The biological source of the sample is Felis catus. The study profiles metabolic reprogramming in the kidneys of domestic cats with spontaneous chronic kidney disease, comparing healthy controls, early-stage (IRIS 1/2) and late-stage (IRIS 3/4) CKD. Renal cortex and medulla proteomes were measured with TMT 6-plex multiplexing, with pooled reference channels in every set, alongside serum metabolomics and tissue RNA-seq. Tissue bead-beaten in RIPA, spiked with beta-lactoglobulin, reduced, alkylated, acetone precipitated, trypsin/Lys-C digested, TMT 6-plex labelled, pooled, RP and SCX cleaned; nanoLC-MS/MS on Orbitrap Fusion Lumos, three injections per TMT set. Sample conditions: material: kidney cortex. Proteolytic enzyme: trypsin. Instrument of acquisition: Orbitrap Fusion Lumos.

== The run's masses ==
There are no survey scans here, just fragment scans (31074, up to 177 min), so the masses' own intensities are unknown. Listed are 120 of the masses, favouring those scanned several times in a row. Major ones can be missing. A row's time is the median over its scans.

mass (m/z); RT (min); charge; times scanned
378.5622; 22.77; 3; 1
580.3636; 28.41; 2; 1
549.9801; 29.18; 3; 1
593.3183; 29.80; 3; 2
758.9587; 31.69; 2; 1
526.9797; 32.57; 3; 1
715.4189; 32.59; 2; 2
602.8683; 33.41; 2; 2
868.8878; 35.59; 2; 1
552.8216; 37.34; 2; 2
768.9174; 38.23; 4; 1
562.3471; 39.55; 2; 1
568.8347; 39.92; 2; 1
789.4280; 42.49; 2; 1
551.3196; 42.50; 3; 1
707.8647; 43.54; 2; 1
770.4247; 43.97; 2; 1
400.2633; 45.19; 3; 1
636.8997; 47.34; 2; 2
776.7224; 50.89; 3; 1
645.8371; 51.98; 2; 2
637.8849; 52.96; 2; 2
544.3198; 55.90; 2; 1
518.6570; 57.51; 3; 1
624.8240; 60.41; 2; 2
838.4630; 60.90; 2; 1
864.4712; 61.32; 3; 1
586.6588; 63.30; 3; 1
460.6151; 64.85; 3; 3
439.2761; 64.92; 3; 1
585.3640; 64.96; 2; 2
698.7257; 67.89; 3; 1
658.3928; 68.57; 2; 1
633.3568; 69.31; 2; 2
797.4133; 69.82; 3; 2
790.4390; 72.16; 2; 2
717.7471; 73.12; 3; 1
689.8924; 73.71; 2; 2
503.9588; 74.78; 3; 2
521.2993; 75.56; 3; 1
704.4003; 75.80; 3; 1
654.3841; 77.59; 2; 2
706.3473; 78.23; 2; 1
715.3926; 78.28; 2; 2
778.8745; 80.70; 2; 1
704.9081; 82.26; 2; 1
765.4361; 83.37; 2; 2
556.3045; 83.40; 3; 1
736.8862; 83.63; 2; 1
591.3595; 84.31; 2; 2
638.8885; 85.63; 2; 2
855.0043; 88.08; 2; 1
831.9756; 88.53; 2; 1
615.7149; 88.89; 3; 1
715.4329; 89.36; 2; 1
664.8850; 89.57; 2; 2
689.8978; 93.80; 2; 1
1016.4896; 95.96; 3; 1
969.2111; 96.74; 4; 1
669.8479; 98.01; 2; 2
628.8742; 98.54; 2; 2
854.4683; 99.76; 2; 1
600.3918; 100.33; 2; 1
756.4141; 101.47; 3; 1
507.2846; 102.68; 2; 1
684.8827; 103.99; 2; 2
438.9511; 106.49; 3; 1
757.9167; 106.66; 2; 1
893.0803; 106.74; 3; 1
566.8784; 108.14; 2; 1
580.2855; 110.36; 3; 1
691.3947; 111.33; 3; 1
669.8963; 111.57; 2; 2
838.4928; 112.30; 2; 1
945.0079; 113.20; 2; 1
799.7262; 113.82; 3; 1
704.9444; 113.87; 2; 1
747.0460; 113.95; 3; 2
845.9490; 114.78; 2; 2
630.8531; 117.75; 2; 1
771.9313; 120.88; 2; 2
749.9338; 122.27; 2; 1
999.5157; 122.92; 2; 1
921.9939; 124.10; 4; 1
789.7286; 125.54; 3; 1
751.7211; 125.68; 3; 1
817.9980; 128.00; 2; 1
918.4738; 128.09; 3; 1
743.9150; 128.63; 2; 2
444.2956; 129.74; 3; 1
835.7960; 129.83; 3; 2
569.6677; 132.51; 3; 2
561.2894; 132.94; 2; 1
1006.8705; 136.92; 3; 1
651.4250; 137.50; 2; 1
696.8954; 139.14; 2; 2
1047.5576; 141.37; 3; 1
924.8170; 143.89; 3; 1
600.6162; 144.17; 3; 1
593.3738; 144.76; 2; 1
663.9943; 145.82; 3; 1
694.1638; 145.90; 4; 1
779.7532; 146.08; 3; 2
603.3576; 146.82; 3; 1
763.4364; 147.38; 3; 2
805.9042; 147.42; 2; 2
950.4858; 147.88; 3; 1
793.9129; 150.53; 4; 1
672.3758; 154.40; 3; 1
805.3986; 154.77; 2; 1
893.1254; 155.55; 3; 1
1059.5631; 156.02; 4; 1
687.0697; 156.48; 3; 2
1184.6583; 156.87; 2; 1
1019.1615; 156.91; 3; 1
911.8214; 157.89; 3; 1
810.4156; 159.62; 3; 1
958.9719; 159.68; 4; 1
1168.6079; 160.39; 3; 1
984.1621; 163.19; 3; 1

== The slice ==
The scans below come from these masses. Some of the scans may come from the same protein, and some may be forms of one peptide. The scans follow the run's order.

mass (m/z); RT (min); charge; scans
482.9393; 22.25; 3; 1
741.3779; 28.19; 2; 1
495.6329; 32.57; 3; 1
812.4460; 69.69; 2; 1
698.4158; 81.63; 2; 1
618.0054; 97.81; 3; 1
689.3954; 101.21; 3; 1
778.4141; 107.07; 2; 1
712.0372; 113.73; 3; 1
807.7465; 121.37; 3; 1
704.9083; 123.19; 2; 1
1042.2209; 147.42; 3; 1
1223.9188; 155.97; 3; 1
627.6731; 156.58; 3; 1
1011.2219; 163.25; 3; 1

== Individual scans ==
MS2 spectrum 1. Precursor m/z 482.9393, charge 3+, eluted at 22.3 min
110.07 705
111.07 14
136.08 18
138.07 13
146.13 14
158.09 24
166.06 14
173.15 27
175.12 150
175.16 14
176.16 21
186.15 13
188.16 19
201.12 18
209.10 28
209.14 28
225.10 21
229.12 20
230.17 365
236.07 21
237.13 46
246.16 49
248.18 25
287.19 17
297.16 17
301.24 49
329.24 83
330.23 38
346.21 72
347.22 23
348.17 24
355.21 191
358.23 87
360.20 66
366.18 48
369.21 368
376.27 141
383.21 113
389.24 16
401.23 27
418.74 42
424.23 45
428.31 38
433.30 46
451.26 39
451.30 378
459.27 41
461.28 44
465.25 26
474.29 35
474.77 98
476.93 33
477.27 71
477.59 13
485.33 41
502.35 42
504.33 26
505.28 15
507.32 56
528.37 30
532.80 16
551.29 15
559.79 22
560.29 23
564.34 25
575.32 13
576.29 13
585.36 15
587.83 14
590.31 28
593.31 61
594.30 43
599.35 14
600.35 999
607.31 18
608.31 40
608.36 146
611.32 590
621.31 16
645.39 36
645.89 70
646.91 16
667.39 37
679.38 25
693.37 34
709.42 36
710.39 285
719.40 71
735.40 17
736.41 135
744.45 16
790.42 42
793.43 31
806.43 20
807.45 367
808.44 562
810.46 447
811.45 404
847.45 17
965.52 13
Fragment ions: 175.12 = y1 +R | 246.16 = y2 +A | 383.21 = y3 +H | 611.32 = y5 +EV | 710.39 = y6 +V | 847.45 = y7 +H | 424.23 = y7(2+) | 559.79 = y10(2+) +VGD | 329.24 = b1 +[TMT6plex]-V | 428.31 = b2 +V | 485.33 = b3 +G | 600.35 = b4 +D | 369.21 = b5(2+) +H | 418.74 = b6(2+) +V | 965.52 = b7 +E | 532.80 = b8(2+) +V | 158.09 = y1-NH3 | 366.18 = y3-NH3 | 465.25 = y4-NH3 | 593.31 = y5-H2O | 594.30 = y5-NH3 | 297.16 = y5-H2O(2+) | 693.37 = y6-NH3 | 719.40 = b5-H2O | 360.20 = b5-H2O(2+) | 301.24 = a1 | 476.93 = precursor-H2O(3+) | 201.12 = internal-VE-CO | 209.10 = internal-HA | 209.14 = internal-HV-CO | 229.12 = internal-VE | 237.13 = internal-HV | 110.07 = imm. H | 230.17 = intact tag | 560.29 = y10(2+) 13C
Top hit: [TMT6plex]-VVGDHVEVHAR (0.99)

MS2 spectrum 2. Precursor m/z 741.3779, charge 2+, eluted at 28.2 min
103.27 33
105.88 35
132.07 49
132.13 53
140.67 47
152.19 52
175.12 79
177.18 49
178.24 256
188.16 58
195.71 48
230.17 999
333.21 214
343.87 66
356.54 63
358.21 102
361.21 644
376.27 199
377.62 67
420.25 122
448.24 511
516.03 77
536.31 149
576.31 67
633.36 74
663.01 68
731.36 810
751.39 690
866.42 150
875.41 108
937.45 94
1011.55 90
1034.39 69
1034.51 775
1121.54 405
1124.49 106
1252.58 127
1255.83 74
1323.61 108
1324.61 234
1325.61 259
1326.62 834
Fragment ions: 376.27 = y1 +K[TMT6plex] | 536.31 = y2 +C[Carbamidomethyl] | 751.39 = y5 +GSA | 866.42 = y6 +D | 937.45 = y7 +A | 1034.51 = y8 +P | 1121.54 = y9 +S | 361.21 = b1 +[TMT6plex]-M | 448.24 = b2 +S | 731.36 = b5 +PAD | 875.41 = b7 +GS | 333.21 = a1 | 420.25 = a2 | 230.17 = intact tag
Top hit: [TMT6plex]-MSPADGSAC[Carbamidomethyl]K[TMT6plex] (0.99)

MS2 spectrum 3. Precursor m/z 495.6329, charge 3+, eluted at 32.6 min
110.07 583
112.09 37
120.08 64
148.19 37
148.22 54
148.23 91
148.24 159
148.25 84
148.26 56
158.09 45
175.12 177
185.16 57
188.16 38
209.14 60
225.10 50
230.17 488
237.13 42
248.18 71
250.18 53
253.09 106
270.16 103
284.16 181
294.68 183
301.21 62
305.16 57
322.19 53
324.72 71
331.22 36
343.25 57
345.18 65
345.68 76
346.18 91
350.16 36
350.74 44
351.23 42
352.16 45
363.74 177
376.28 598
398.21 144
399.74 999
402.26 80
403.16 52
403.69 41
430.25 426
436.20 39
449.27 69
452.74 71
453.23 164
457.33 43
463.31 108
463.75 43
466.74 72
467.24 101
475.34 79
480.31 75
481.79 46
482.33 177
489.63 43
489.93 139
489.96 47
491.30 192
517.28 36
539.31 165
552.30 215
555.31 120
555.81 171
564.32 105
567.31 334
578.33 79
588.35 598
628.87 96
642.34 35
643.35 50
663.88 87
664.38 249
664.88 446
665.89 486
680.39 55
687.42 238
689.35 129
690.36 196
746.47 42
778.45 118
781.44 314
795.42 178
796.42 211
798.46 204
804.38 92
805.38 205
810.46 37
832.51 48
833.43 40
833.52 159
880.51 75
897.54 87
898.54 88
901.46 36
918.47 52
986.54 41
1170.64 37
Fragment ions: 376.28 = y1 +K[TMT6plex] | 491.30 = y2 +D | 588.35 = y3 +P | 294.68 = y3(2+) | 687.42 = y4 +V | 986.54 = y7 +PSD | 343.25 = b1 +[TMT6plex]-L | 250.18 = b2(2+) +R | 798.46 = b5 +PSD | 399.74 = b5(2+) | 897.54 = b6 +V | 449.27 = b6(2+) | 555.31 = b8(2+) +PD | 482.33 = b2-NH3 | 781.44 = b5-NH3 | 880.51 = b6-NH3 | 489.63 = precursor-H2O(3+) | 112.09 = imm. R-NH3 | 230.17 = intact tag | 489.96 = precursor-H2O(3+) 13C | 898.54 = b6 13C
Top hit: [TMT6plex]-LRPSDVPDK[TMT6plex] (0.99)

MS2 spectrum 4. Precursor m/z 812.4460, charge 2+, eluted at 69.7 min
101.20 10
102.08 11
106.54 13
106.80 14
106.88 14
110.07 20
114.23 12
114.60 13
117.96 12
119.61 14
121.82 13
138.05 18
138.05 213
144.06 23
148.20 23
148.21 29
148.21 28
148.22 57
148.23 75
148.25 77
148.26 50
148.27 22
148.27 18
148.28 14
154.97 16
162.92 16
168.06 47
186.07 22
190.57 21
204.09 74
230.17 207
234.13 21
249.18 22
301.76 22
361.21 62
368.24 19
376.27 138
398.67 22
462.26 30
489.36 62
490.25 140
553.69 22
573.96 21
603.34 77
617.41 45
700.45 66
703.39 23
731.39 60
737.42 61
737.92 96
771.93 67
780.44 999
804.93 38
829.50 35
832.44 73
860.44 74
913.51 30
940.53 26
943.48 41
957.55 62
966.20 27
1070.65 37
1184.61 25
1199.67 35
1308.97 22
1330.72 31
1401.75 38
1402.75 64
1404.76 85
Fragment ions: 376.27 = y1 +K[TMT6plex] | 489.36 = y2 +L | 617.41 = y3 +Q | 361.21 = b1 +[TMT6plex]-M | 490.25 = b2 +E | 603.34 = b3 +L | 731.39 = b4 +Q | 860.44 = b5 +E | 700.45 = y4-CH4SO | 829.50 = y5-CH4SO | 957.55 = y6-CH4SO | 1199.67 = y8-CH4SO | 943.48 = b6-CH4SO | 1184.61 = b8-CH4SO | 462.26 = a2 | 832.44 = a5 | 780.44 = precursor-CH4SO(2+) | 230.17 = intact tag
Top hit: [TMT6plex]-MELQEM[Oxidation]QLK[TMT6plex] (0.50); [TMT6plex]-MEIQEM[Oxidation]QLK[TMT6plex] (0.50)

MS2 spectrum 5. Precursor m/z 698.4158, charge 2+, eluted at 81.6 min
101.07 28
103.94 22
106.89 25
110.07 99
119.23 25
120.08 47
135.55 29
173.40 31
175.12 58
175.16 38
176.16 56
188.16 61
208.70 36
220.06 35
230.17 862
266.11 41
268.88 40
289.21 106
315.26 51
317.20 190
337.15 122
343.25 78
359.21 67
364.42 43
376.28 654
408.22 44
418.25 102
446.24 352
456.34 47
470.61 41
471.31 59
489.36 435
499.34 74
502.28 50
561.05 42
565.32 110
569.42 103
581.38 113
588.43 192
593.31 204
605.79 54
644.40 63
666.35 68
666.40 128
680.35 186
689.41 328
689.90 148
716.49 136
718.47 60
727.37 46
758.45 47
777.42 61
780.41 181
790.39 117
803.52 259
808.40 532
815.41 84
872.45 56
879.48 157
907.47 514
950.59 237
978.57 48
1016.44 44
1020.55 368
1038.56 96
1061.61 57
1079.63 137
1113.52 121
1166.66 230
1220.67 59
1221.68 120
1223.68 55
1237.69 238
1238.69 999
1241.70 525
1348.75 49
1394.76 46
Fragment ions: 376.28 = y1 +K[TMT6plex] | 489.36 = y2 +L | 588.43 = y3 +V | 716.49 = y4 +Q | 803.52 = y5 +S | 950.59 = y6 +F | 1079.63 = y7 +E | 317.20 = b1 +[TMT6plex]-S | 446.24 = b2 +E | 593.31 = b3 +F | 680.35 = b4 +S | 808.40 = b5 +Q | 907.47 = b6 +V | 1020.55 = b7 +L | 790.39 = b5-H2O | 289.21 = a1 | 418.25 = a2 | 565.32 = a3 | 780.41 = a5 | 879.48 = a6 | 689.41 = precursor-H2O(2+) | 689.90 = precursor-NH3(2+) | 101.07 = imm. Q | 120.08 = imm. F | 230.17 = intact tag
Top hit: [TMT6plex]-SEFSQVLK[TMT6plex] (0.99)

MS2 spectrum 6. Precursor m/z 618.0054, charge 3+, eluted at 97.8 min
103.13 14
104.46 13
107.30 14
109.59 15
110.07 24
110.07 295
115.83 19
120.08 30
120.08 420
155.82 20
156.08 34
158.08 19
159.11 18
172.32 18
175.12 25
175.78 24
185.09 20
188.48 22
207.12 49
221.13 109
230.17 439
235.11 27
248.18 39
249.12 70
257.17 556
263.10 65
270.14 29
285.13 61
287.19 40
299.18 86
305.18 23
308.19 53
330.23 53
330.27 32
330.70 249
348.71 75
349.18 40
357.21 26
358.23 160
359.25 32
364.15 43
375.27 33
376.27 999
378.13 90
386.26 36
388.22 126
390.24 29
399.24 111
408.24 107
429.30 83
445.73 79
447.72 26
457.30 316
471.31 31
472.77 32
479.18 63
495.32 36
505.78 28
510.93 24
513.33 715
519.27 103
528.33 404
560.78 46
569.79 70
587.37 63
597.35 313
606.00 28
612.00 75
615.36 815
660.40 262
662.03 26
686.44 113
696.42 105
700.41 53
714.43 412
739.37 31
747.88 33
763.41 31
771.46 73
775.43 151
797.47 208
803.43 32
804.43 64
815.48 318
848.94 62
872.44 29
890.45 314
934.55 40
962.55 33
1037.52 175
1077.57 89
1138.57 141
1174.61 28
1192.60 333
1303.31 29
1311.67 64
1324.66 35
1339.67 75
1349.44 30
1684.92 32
Fragment ions: 376.27 = y1 +K[TMT6plex] | 513.33 = y2 +H | 257.17 = y2(2+) | 660.40 = y3 +F | 330.70 = y3(2+) | 775.43 = y4 +D | 388.22 = y4(2+) | 890.45 = y5 +D | 445.73 = y5(2+) | 1037.52 = y6 +F | 519.27 = y6(2+) | 1138.57 = y7 +T | 569.79 = y7(2+) | 1324.66 = y9 +SV | 287.19 = b1 +[TMT6plex]-G | 358.23 = b2 +A | 457.30 = b3 +V | 528.33 = b4 +A | 615.36 = b5 +S | 714.43 = b6 +V | 815.48 = b7 +T | 962.55 = b8 +F | 1077.57 = b9 +D | 1192.60 = b10 +D | 1339.67 = b11 +F | 359.25 = y1-NH3 | 495.32 = y2-H2O | 872.44 = y5-H2O | 560.78 = y7-H2O(2+) | 597.35 = b5-H2O | 696.42 = b6-H2O | 797.47 = b7-H2O | 330.23 = a2 | 429.30 = a3 | 587.37 = a5 | 686.44 = a6 | 934.55 = a8 | 1311.67 = a11 | 612.00 = precursor-H2O(3+) | 221.13 = internal-TF-CO | 235.11 = internal-FD-CO | 249.12 = internal-TF | 263.10 = internal-FD | 285.13 = internal-FH | 357.21 = internal-VASV | 364.15 = internal-TFD | 378.13 = internal-FDD | 479.18 = internal-TFDD | 110.07 = imm. H | 120.08 = imm. F | 230.17 = intact tag
Top hit: [TMT6plex]-GAVASVTFDDFHK[TMT6plex] (0.99)

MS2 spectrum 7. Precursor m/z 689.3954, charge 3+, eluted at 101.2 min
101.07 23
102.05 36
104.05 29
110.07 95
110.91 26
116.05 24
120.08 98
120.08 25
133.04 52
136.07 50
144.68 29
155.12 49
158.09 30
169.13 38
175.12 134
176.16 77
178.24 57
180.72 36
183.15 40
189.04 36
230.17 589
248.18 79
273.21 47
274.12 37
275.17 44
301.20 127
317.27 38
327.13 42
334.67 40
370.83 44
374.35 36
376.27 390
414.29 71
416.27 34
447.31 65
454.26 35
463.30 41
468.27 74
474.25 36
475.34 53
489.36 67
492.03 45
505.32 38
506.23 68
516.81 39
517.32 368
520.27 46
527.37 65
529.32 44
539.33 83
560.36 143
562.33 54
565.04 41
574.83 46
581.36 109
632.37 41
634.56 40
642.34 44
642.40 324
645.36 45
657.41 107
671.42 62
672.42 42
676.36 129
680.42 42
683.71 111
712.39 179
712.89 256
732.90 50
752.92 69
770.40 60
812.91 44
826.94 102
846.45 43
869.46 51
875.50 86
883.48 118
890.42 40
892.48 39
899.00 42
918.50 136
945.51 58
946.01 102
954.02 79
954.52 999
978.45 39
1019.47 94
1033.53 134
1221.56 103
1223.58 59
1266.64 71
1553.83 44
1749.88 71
Fragment ions: 376.27 = y1 +K[TMT6plex] | 505.32 = y2 +E | 562.33 = y3 +G | 517.32 = y5(2+) +K[TMT6plex]N | 574.83 = y6(2+) +D | 712.89 = y8(2+) +FE | 770.40 = y9(2+) +D | 826.94 = y10(2+) +L | 883.48 = y11(2+) +L | 301.20 = b1 +[TMT6plex]-A | 414.29 = b2 +L | 527.37 = b3 +L | 642.40 = b4 +D | 1033.53 = b7 +FED | 752.92 = b9(2+) +K[TMT6plex]N | 273.21 = a1 | 683.71 = precursor-NH3(3+) | 102.05 = imm. E | 120.08 = imm. F | 230.17 = intact tag
Top hit: [TMT6plex]-ALLDFEDK[TMT6plex]NGEK[TMT6plex] (0.99)

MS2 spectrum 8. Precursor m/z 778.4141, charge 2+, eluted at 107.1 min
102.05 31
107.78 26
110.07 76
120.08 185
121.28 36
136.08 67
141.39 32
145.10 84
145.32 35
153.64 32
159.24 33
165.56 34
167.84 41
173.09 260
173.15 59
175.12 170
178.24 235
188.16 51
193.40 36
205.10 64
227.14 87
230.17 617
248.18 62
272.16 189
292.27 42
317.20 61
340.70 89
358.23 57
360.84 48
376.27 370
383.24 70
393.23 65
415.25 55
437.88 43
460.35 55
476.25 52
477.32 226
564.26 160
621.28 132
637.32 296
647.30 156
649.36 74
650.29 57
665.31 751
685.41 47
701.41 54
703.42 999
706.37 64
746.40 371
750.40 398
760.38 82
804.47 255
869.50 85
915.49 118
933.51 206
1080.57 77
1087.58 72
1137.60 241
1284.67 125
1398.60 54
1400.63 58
Fragment ions: 376.27 = y1 +K[TMT6plex] | 477.32 = y2 +T | 703.42 = y4 +PE | 804.47 = y5 +T | 933.51 = y6 +E | 1080.57 = y7 +F | 1137.60 = y8 +G | 1284.67 = y9 +F | 173.09 = b2 +TA | 272.16 = b3 +V | 476.25 = b5 +FG | 685.41 = y4-H2O | 915.49 = y6-H2O | 145.10 = a2 | 102.05 = imm. E | 120.08 = imm. F | 230.17 = intact tag
Top hit: TAVFGFETPETK[TMT6plex] (0.99)

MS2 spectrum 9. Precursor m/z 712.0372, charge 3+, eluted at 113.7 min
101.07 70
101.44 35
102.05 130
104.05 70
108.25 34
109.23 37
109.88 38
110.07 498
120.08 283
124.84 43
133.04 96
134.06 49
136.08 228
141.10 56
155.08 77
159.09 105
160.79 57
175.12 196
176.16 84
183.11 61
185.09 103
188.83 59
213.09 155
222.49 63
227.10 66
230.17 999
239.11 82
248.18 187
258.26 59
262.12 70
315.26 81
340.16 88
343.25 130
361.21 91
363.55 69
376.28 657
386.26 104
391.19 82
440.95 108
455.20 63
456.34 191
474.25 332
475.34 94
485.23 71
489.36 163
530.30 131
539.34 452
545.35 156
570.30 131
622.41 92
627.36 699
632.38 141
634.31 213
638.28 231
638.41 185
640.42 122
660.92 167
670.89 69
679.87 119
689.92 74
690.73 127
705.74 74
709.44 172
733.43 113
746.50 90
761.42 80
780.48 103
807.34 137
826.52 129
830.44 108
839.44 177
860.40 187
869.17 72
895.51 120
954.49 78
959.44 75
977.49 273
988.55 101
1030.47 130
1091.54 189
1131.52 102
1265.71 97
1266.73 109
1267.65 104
Fragment ions: none
Top hit: no peptide assigned

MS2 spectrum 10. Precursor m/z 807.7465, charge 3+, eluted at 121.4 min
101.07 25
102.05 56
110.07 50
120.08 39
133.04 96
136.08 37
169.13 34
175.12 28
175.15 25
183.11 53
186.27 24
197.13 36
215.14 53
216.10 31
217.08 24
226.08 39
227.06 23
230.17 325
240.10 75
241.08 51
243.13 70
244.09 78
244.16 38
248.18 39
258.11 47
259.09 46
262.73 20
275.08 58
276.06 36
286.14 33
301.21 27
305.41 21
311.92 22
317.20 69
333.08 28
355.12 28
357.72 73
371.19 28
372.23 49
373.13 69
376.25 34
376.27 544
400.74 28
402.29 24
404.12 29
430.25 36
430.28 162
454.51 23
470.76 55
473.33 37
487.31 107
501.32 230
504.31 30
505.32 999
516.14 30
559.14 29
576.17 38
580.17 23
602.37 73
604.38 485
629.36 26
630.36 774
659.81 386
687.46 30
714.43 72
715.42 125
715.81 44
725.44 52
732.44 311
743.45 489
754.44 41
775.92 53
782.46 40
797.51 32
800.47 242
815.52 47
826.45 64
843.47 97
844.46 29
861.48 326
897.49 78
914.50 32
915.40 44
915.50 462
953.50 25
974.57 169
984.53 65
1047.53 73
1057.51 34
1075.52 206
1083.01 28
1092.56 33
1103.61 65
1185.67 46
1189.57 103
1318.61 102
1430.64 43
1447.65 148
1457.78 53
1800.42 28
Fragment ions: 376.27 = y1 +K[TMT6plex] | 505.32 = y2 +E | 604.38 = y3 +V | 732.44 = y4 +Q | 861.48 = y5 +E | 974.57 = y6 +L | 1103.61 = y7 +E | 317.20 = b1 +[TMT6plex]-S | 430.28 = b2 +L | 501.32 = b3 +A | 630.36 = b4 +E | 743.45 = b5 +L | 800.47 = b6 +G | 915.50 = b7 +D | 1075.52 = b8 +C[Carbamidomethyl] | 1189.57 = b9 +N | 1318.61 = b10 +E | 1447.65 = b11 +E | 487.31 = y2-H2O | 244.16 = y2-H2O(2+) | 714.43 = y4-H2O | 715.42 = y4-NH3 | 357.72 = y4-H2O(2+) | 843.47 = y5-H2O | 844.46 = y5-NH3 | 725.44 = b5-H2O | 782.46 = b6-H2O | 897.49 = b7-H2O | 1057.51 = b8-H2O | 402.29 = a2 | 473.33 = a3 | 602.37 = a4 | 1047.53 = a8 | 215.14 = internal-EL-CO | 216.10 = internal-NE-CO | 226.08 = internal-NE-H2O | 240.10 = internal-EQ-H2O | 241.08 = internal-EE-H2O | 243.13 = internal-EL | 244.09 = internal-NE | 258.11 = internal-EQ | 259.09 = internal-EE | 275.08 = internal-C[Carbamidomethyl]N | 276.06 = internal-DC[Carbamidomethyl] | 286.14 = internal-LGD | 333.08 = internal-GDC[Carbamidomethyl] | 355.12 = internal-NEE-H2O | 371.19 = internal-LEQ | 373.13 = internal-NEE | 404.12 = internal-C[Carbamidomethyl]NE | 101.07 = imm. Q | 102.05 = imm. E | 133.04 = imm. C(cam) | 230.17 = intact tag
Top hit: [TMT6plex]-SLAELGDC[Carbamidomethyl]NEELEQVEK[TMT6plex] (0.99)

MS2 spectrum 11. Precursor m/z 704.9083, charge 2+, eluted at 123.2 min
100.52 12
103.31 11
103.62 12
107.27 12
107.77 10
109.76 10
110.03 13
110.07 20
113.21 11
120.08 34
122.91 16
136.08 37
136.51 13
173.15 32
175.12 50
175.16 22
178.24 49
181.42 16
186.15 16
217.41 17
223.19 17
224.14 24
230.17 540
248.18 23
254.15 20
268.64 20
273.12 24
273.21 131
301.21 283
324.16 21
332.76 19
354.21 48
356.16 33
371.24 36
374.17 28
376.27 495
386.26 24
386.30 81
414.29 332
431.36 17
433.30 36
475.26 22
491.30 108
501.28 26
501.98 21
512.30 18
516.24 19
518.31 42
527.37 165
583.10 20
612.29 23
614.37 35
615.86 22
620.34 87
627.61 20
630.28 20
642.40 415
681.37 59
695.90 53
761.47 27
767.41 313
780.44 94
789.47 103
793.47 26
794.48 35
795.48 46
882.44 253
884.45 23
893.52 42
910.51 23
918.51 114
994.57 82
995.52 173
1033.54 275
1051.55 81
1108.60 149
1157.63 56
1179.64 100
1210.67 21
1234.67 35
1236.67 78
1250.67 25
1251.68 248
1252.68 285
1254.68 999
Relative to scan 7, the neutral mass is about 657.36 Da lighter. Recurring here: scan 7's b1, b2, b3, b4, b7 and y1.
Fragment ions: 376.27 = y1 +K[TMT6plex] | 491.30 = y2 +D | 620.34 = y3 +E | 767.41 = y4 +F | 882.44 = y5 +D | 995.52 = y6 +L | 1108.60 = y7 +L | 301.21 = b1 +[TMT6plex]-A | 414.29 = b2 +L | 527.37 = b3 +L | 642.40 = b4 +D | 789.47 = b5 +F | 918.51 = b6 +E | 1033.54 = b7 +D | 273.21 = a1 | 386.30 = a2 | 761.47 = a5 | 695.90 = precursor-H2O(2+) | 120.08 = imm. F | 230.17 = intact tag
Top hit: [TMT6plex]-ALLDFEDK[TMT6plex] (0.99)

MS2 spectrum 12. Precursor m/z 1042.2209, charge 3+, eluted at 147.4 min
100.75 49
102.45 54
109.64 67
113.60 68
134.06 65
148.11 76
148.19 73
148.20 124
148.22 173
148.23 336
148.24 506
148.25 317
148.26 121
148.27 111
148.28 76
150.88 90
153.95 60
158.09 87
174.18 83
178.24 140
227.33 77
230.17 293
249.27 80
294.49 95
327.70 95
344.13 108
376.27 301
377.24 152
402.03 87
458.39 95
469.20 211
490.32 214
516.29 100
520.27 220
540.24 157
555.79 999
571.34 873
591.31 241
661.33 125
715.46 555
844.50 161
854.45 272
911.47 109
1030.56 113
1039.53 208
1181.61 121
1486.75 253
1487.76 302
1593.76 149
Fragment ions: 376.27 = y1 +K[TMT6plex] | 715.46 = y4 +PLE | 844.50 = y5 +E | 1030.56 = y7 +GE | 1486.75 = y11 | 571.34 = b4 | 854.45 = b7 +PGE | 911.47 = b8 +G | 1039.53 = b9 +Q | 1181.61 = b11 +AA | 344.13 = internal-PMD | 469.20 = internal-PGEGQ | 540.24 = internal-PGEGQA | 230.17 = intact tag | 1487.76 = y11 13C
Top hit: [TMT6plex]-AAQAPGEGQAAASLLAPMDLGEEPLEK[TMT6plex] as its M+2 isotope (0.90)

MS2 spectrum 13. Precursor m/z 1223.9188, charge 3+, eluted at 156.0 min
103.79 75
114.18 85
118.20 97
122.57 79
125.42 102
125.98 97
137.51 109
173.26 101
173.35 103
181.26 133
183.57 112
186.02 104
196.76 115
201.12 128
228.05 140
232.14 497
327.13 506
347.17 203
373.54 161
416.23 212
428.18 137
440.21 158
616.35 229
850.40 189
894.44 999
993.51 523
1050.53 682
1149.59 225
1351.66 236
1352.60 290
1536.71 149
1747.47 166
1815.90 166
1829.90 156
Fragment ions: 232.14 = y2 +GR | 347.17 = y3 +D | 850.40 = y7 | 1536.71 = y13 | 416.23 = b2 +[TMT6plex]-AD | 616.35 = b4 +LS | 894.44 = b6 +YD | 993.51 = b7 +V | 1050.53 = b8 +G | 1149.59 = b9 +V | 1351.66 = b11 +SD | 201.12 = internal-LS | 327.13 = internal-PND | 428.18 = internal-TPND | 440.21 = internal-PNDI
Top hit: [TMT6plex]-ADLSYDVGVSDLETPNDIAINC[Carbamidomethyl]EVFNLEDGR (0.90)

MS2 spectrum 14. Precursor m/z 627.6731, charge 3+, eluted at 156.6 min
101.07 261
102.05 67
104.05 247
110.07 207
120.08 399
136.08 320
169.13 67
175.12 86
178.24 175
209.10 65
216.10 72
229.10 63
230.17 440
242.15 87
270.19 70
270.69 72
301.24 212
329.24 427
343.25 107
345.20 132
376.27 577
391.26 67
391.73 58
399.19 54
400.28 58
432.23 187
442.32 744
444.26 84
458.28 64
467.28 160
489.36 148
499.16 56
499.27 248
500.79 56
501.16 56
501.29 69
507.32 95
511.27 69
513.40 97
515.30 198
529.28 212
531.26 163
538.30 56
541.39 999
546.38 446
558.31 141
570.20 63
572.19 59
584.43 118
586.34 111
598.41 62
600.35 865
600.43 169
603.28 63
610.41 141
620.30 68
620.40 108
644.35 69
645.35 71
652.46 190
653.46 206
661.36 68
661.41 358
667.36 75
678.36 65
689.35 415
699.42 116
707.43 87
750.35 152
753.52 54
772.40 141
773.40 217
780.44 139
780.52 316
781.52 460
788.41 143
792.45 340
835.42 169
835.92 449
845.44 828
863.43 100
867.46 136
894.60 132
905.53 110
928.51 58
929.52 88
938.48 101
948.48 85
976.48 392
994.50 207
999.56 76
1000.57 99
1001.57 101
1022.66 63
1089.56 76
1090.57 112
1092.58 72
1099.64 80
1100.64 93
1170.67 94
Fragment ions: 376.27 = y1 +K[TMT6plex] | 489.36 = y2 +L | 546.38 = y3 +G | 661.41 = y4 +D | 792.45 = y5 +M | 905.53 = y6 +L | 329.24 = b1 +[TMT6plex]-V | 444.26 = b2 +D | 558.31 = b3 +N | 689.35 = b4 +M | 788.41 = b5 +V | 845.44 = b6 +G | 976.48 = b7 +M | 1089.56 = b8 +L | 538.30 = y8-H2O(2+) | 301.24 = a1 | 661.36 = a4 | 948.48 = a7 | 104.05 = imm. M | 230.17 = intact tag
Top hit: [TMT6plex]-VDNMVGMLMDGLK[TMT6plex] (0.99)

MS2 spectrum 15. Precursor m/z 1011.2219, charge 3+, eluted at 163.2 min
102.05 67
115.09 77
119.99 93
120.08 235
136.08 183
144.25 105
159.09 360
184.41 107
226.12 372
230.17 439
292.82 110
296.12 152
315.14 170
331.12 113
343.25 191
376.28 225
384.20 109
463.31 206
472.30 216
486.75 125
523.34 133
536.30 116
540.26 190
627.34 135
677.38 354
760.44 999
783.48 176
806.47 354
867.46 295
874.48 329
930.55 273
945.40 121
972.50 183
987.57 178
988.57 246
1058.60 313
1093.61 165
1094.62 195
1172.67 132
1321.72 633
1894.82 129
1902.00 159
Fragment ions: 376.28 = y1 +K[TMT6plex] | 463.31 = y2 +S | 760.44 = y5 +PAE | 874.48 = y6 +N | 987.57 = y7 +L | 1058.60 = y8 +A | 343.25 = b1 +[TMT6plex]-I | 472.30 = b2 +E | 783.48 = b5 +PLT | 930.55 = b6 +F | 1093.61 = b7 +Y | 1321.72 = b9 +LD | 226.12 = internal-PQ | 315.14 = internal-QW | 540.26 = internal-PQWQ | 102.05 = imm. E | 120.08 = imm. F | 136.08 = imm. Y | 159.09 = imm. W | 230.17 = intact tag | 1094.62 = b7 13C
Top hit: [TMT6plex]-IEPLTFYLDPQWQLALNPAESK[TMT6plex] (0.99)

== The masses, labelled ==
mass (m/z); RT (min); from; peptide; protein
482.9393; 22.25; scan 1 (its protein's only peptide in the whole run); [TMT6plex]-VVGDHVEVHAR; HSPB6 (rests on one peptide)
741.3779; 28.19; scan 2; [TMT6plex]-MSPADGSAC[Carbamidomethyl]K[TMT6plex]; SPON1
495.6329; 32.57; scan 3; [TMT6plex]-LRPSDVPDK[TMT6plex]; ENPP1
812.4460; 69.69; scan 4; [TMT6plex]-MELQEM[Oxidation]QLK[TMT6plex] (I or L uncertain); TPM4
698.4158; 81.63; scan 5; [TMT6plex]-SEFSQVLK[TMT6plex]; HRG
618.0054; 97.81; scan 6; [TMT6plex]-GAVASVTFDDFHK[TMT6plex]; MVP
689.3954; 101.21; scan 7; [TMT6plex]-ALLDFEDK[TMT6plex]NGEK[TMT6plex]; MVP
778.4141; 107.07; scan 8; TAVFGFETPETK[TMT6plex]; MVP
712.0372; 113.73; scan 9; no label; -
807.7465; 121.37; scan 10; [TMT6plex]-SLAELGDC[Carbamidomethyl]NEELEQVEK[TMT6plex]; SPON1
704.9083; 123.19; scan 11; [TMT6plex]-ALLDFEDK[TMT6plex]; MVP
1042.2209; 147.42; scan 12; [TMT6plex]-AAQAPGEGQAAASLLAPMDLGEEPLEK[TMT6plex] as its M+2 isotope; ENPP1
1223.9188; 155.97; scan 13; [TMT6plex]-ADLSYDVGVSDLETPNDIAINC[Carbamidomethyl]EVFNLEDGR; HRG
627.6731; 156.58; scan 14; [TMT6plex]-VDNMVGMLMDGLK[TMT6plex]; ENPP1
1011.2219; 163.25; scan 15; [TMT6plex]-IEPLTFYLDPQWQLALNPAESK[TMT6plex]; ENPP1

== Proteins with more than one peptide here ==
- Scans 2 and 10: 2 peptides of Spondin-1 (SPON1, A0ABI7XIF1). These scans cover residues 587-596 and 643-659 of its 807 residues.
- Scans 3, 12, 14 and 15: 4 peptides of SMB domain-containing protein (ENPP1, A0ABI7XJ54). These scans cover residues 36-62, 396-408, 457-465 and 507-528 of its 925 residues.
- Scans 5 and 13: 2 peptides of Histidine-rich glycoprotein (HRG, A0ABI7ZG80). These scans cover residues 237-267 and 545-552 of its 571 residues.
- Scans 6, 7, 8 and 11: 4 peptides of Major vault protein (MVP, A0ABI7ZBV4). These scans cover residues 125-136, 581-593 and 601-612 of its 890 residues.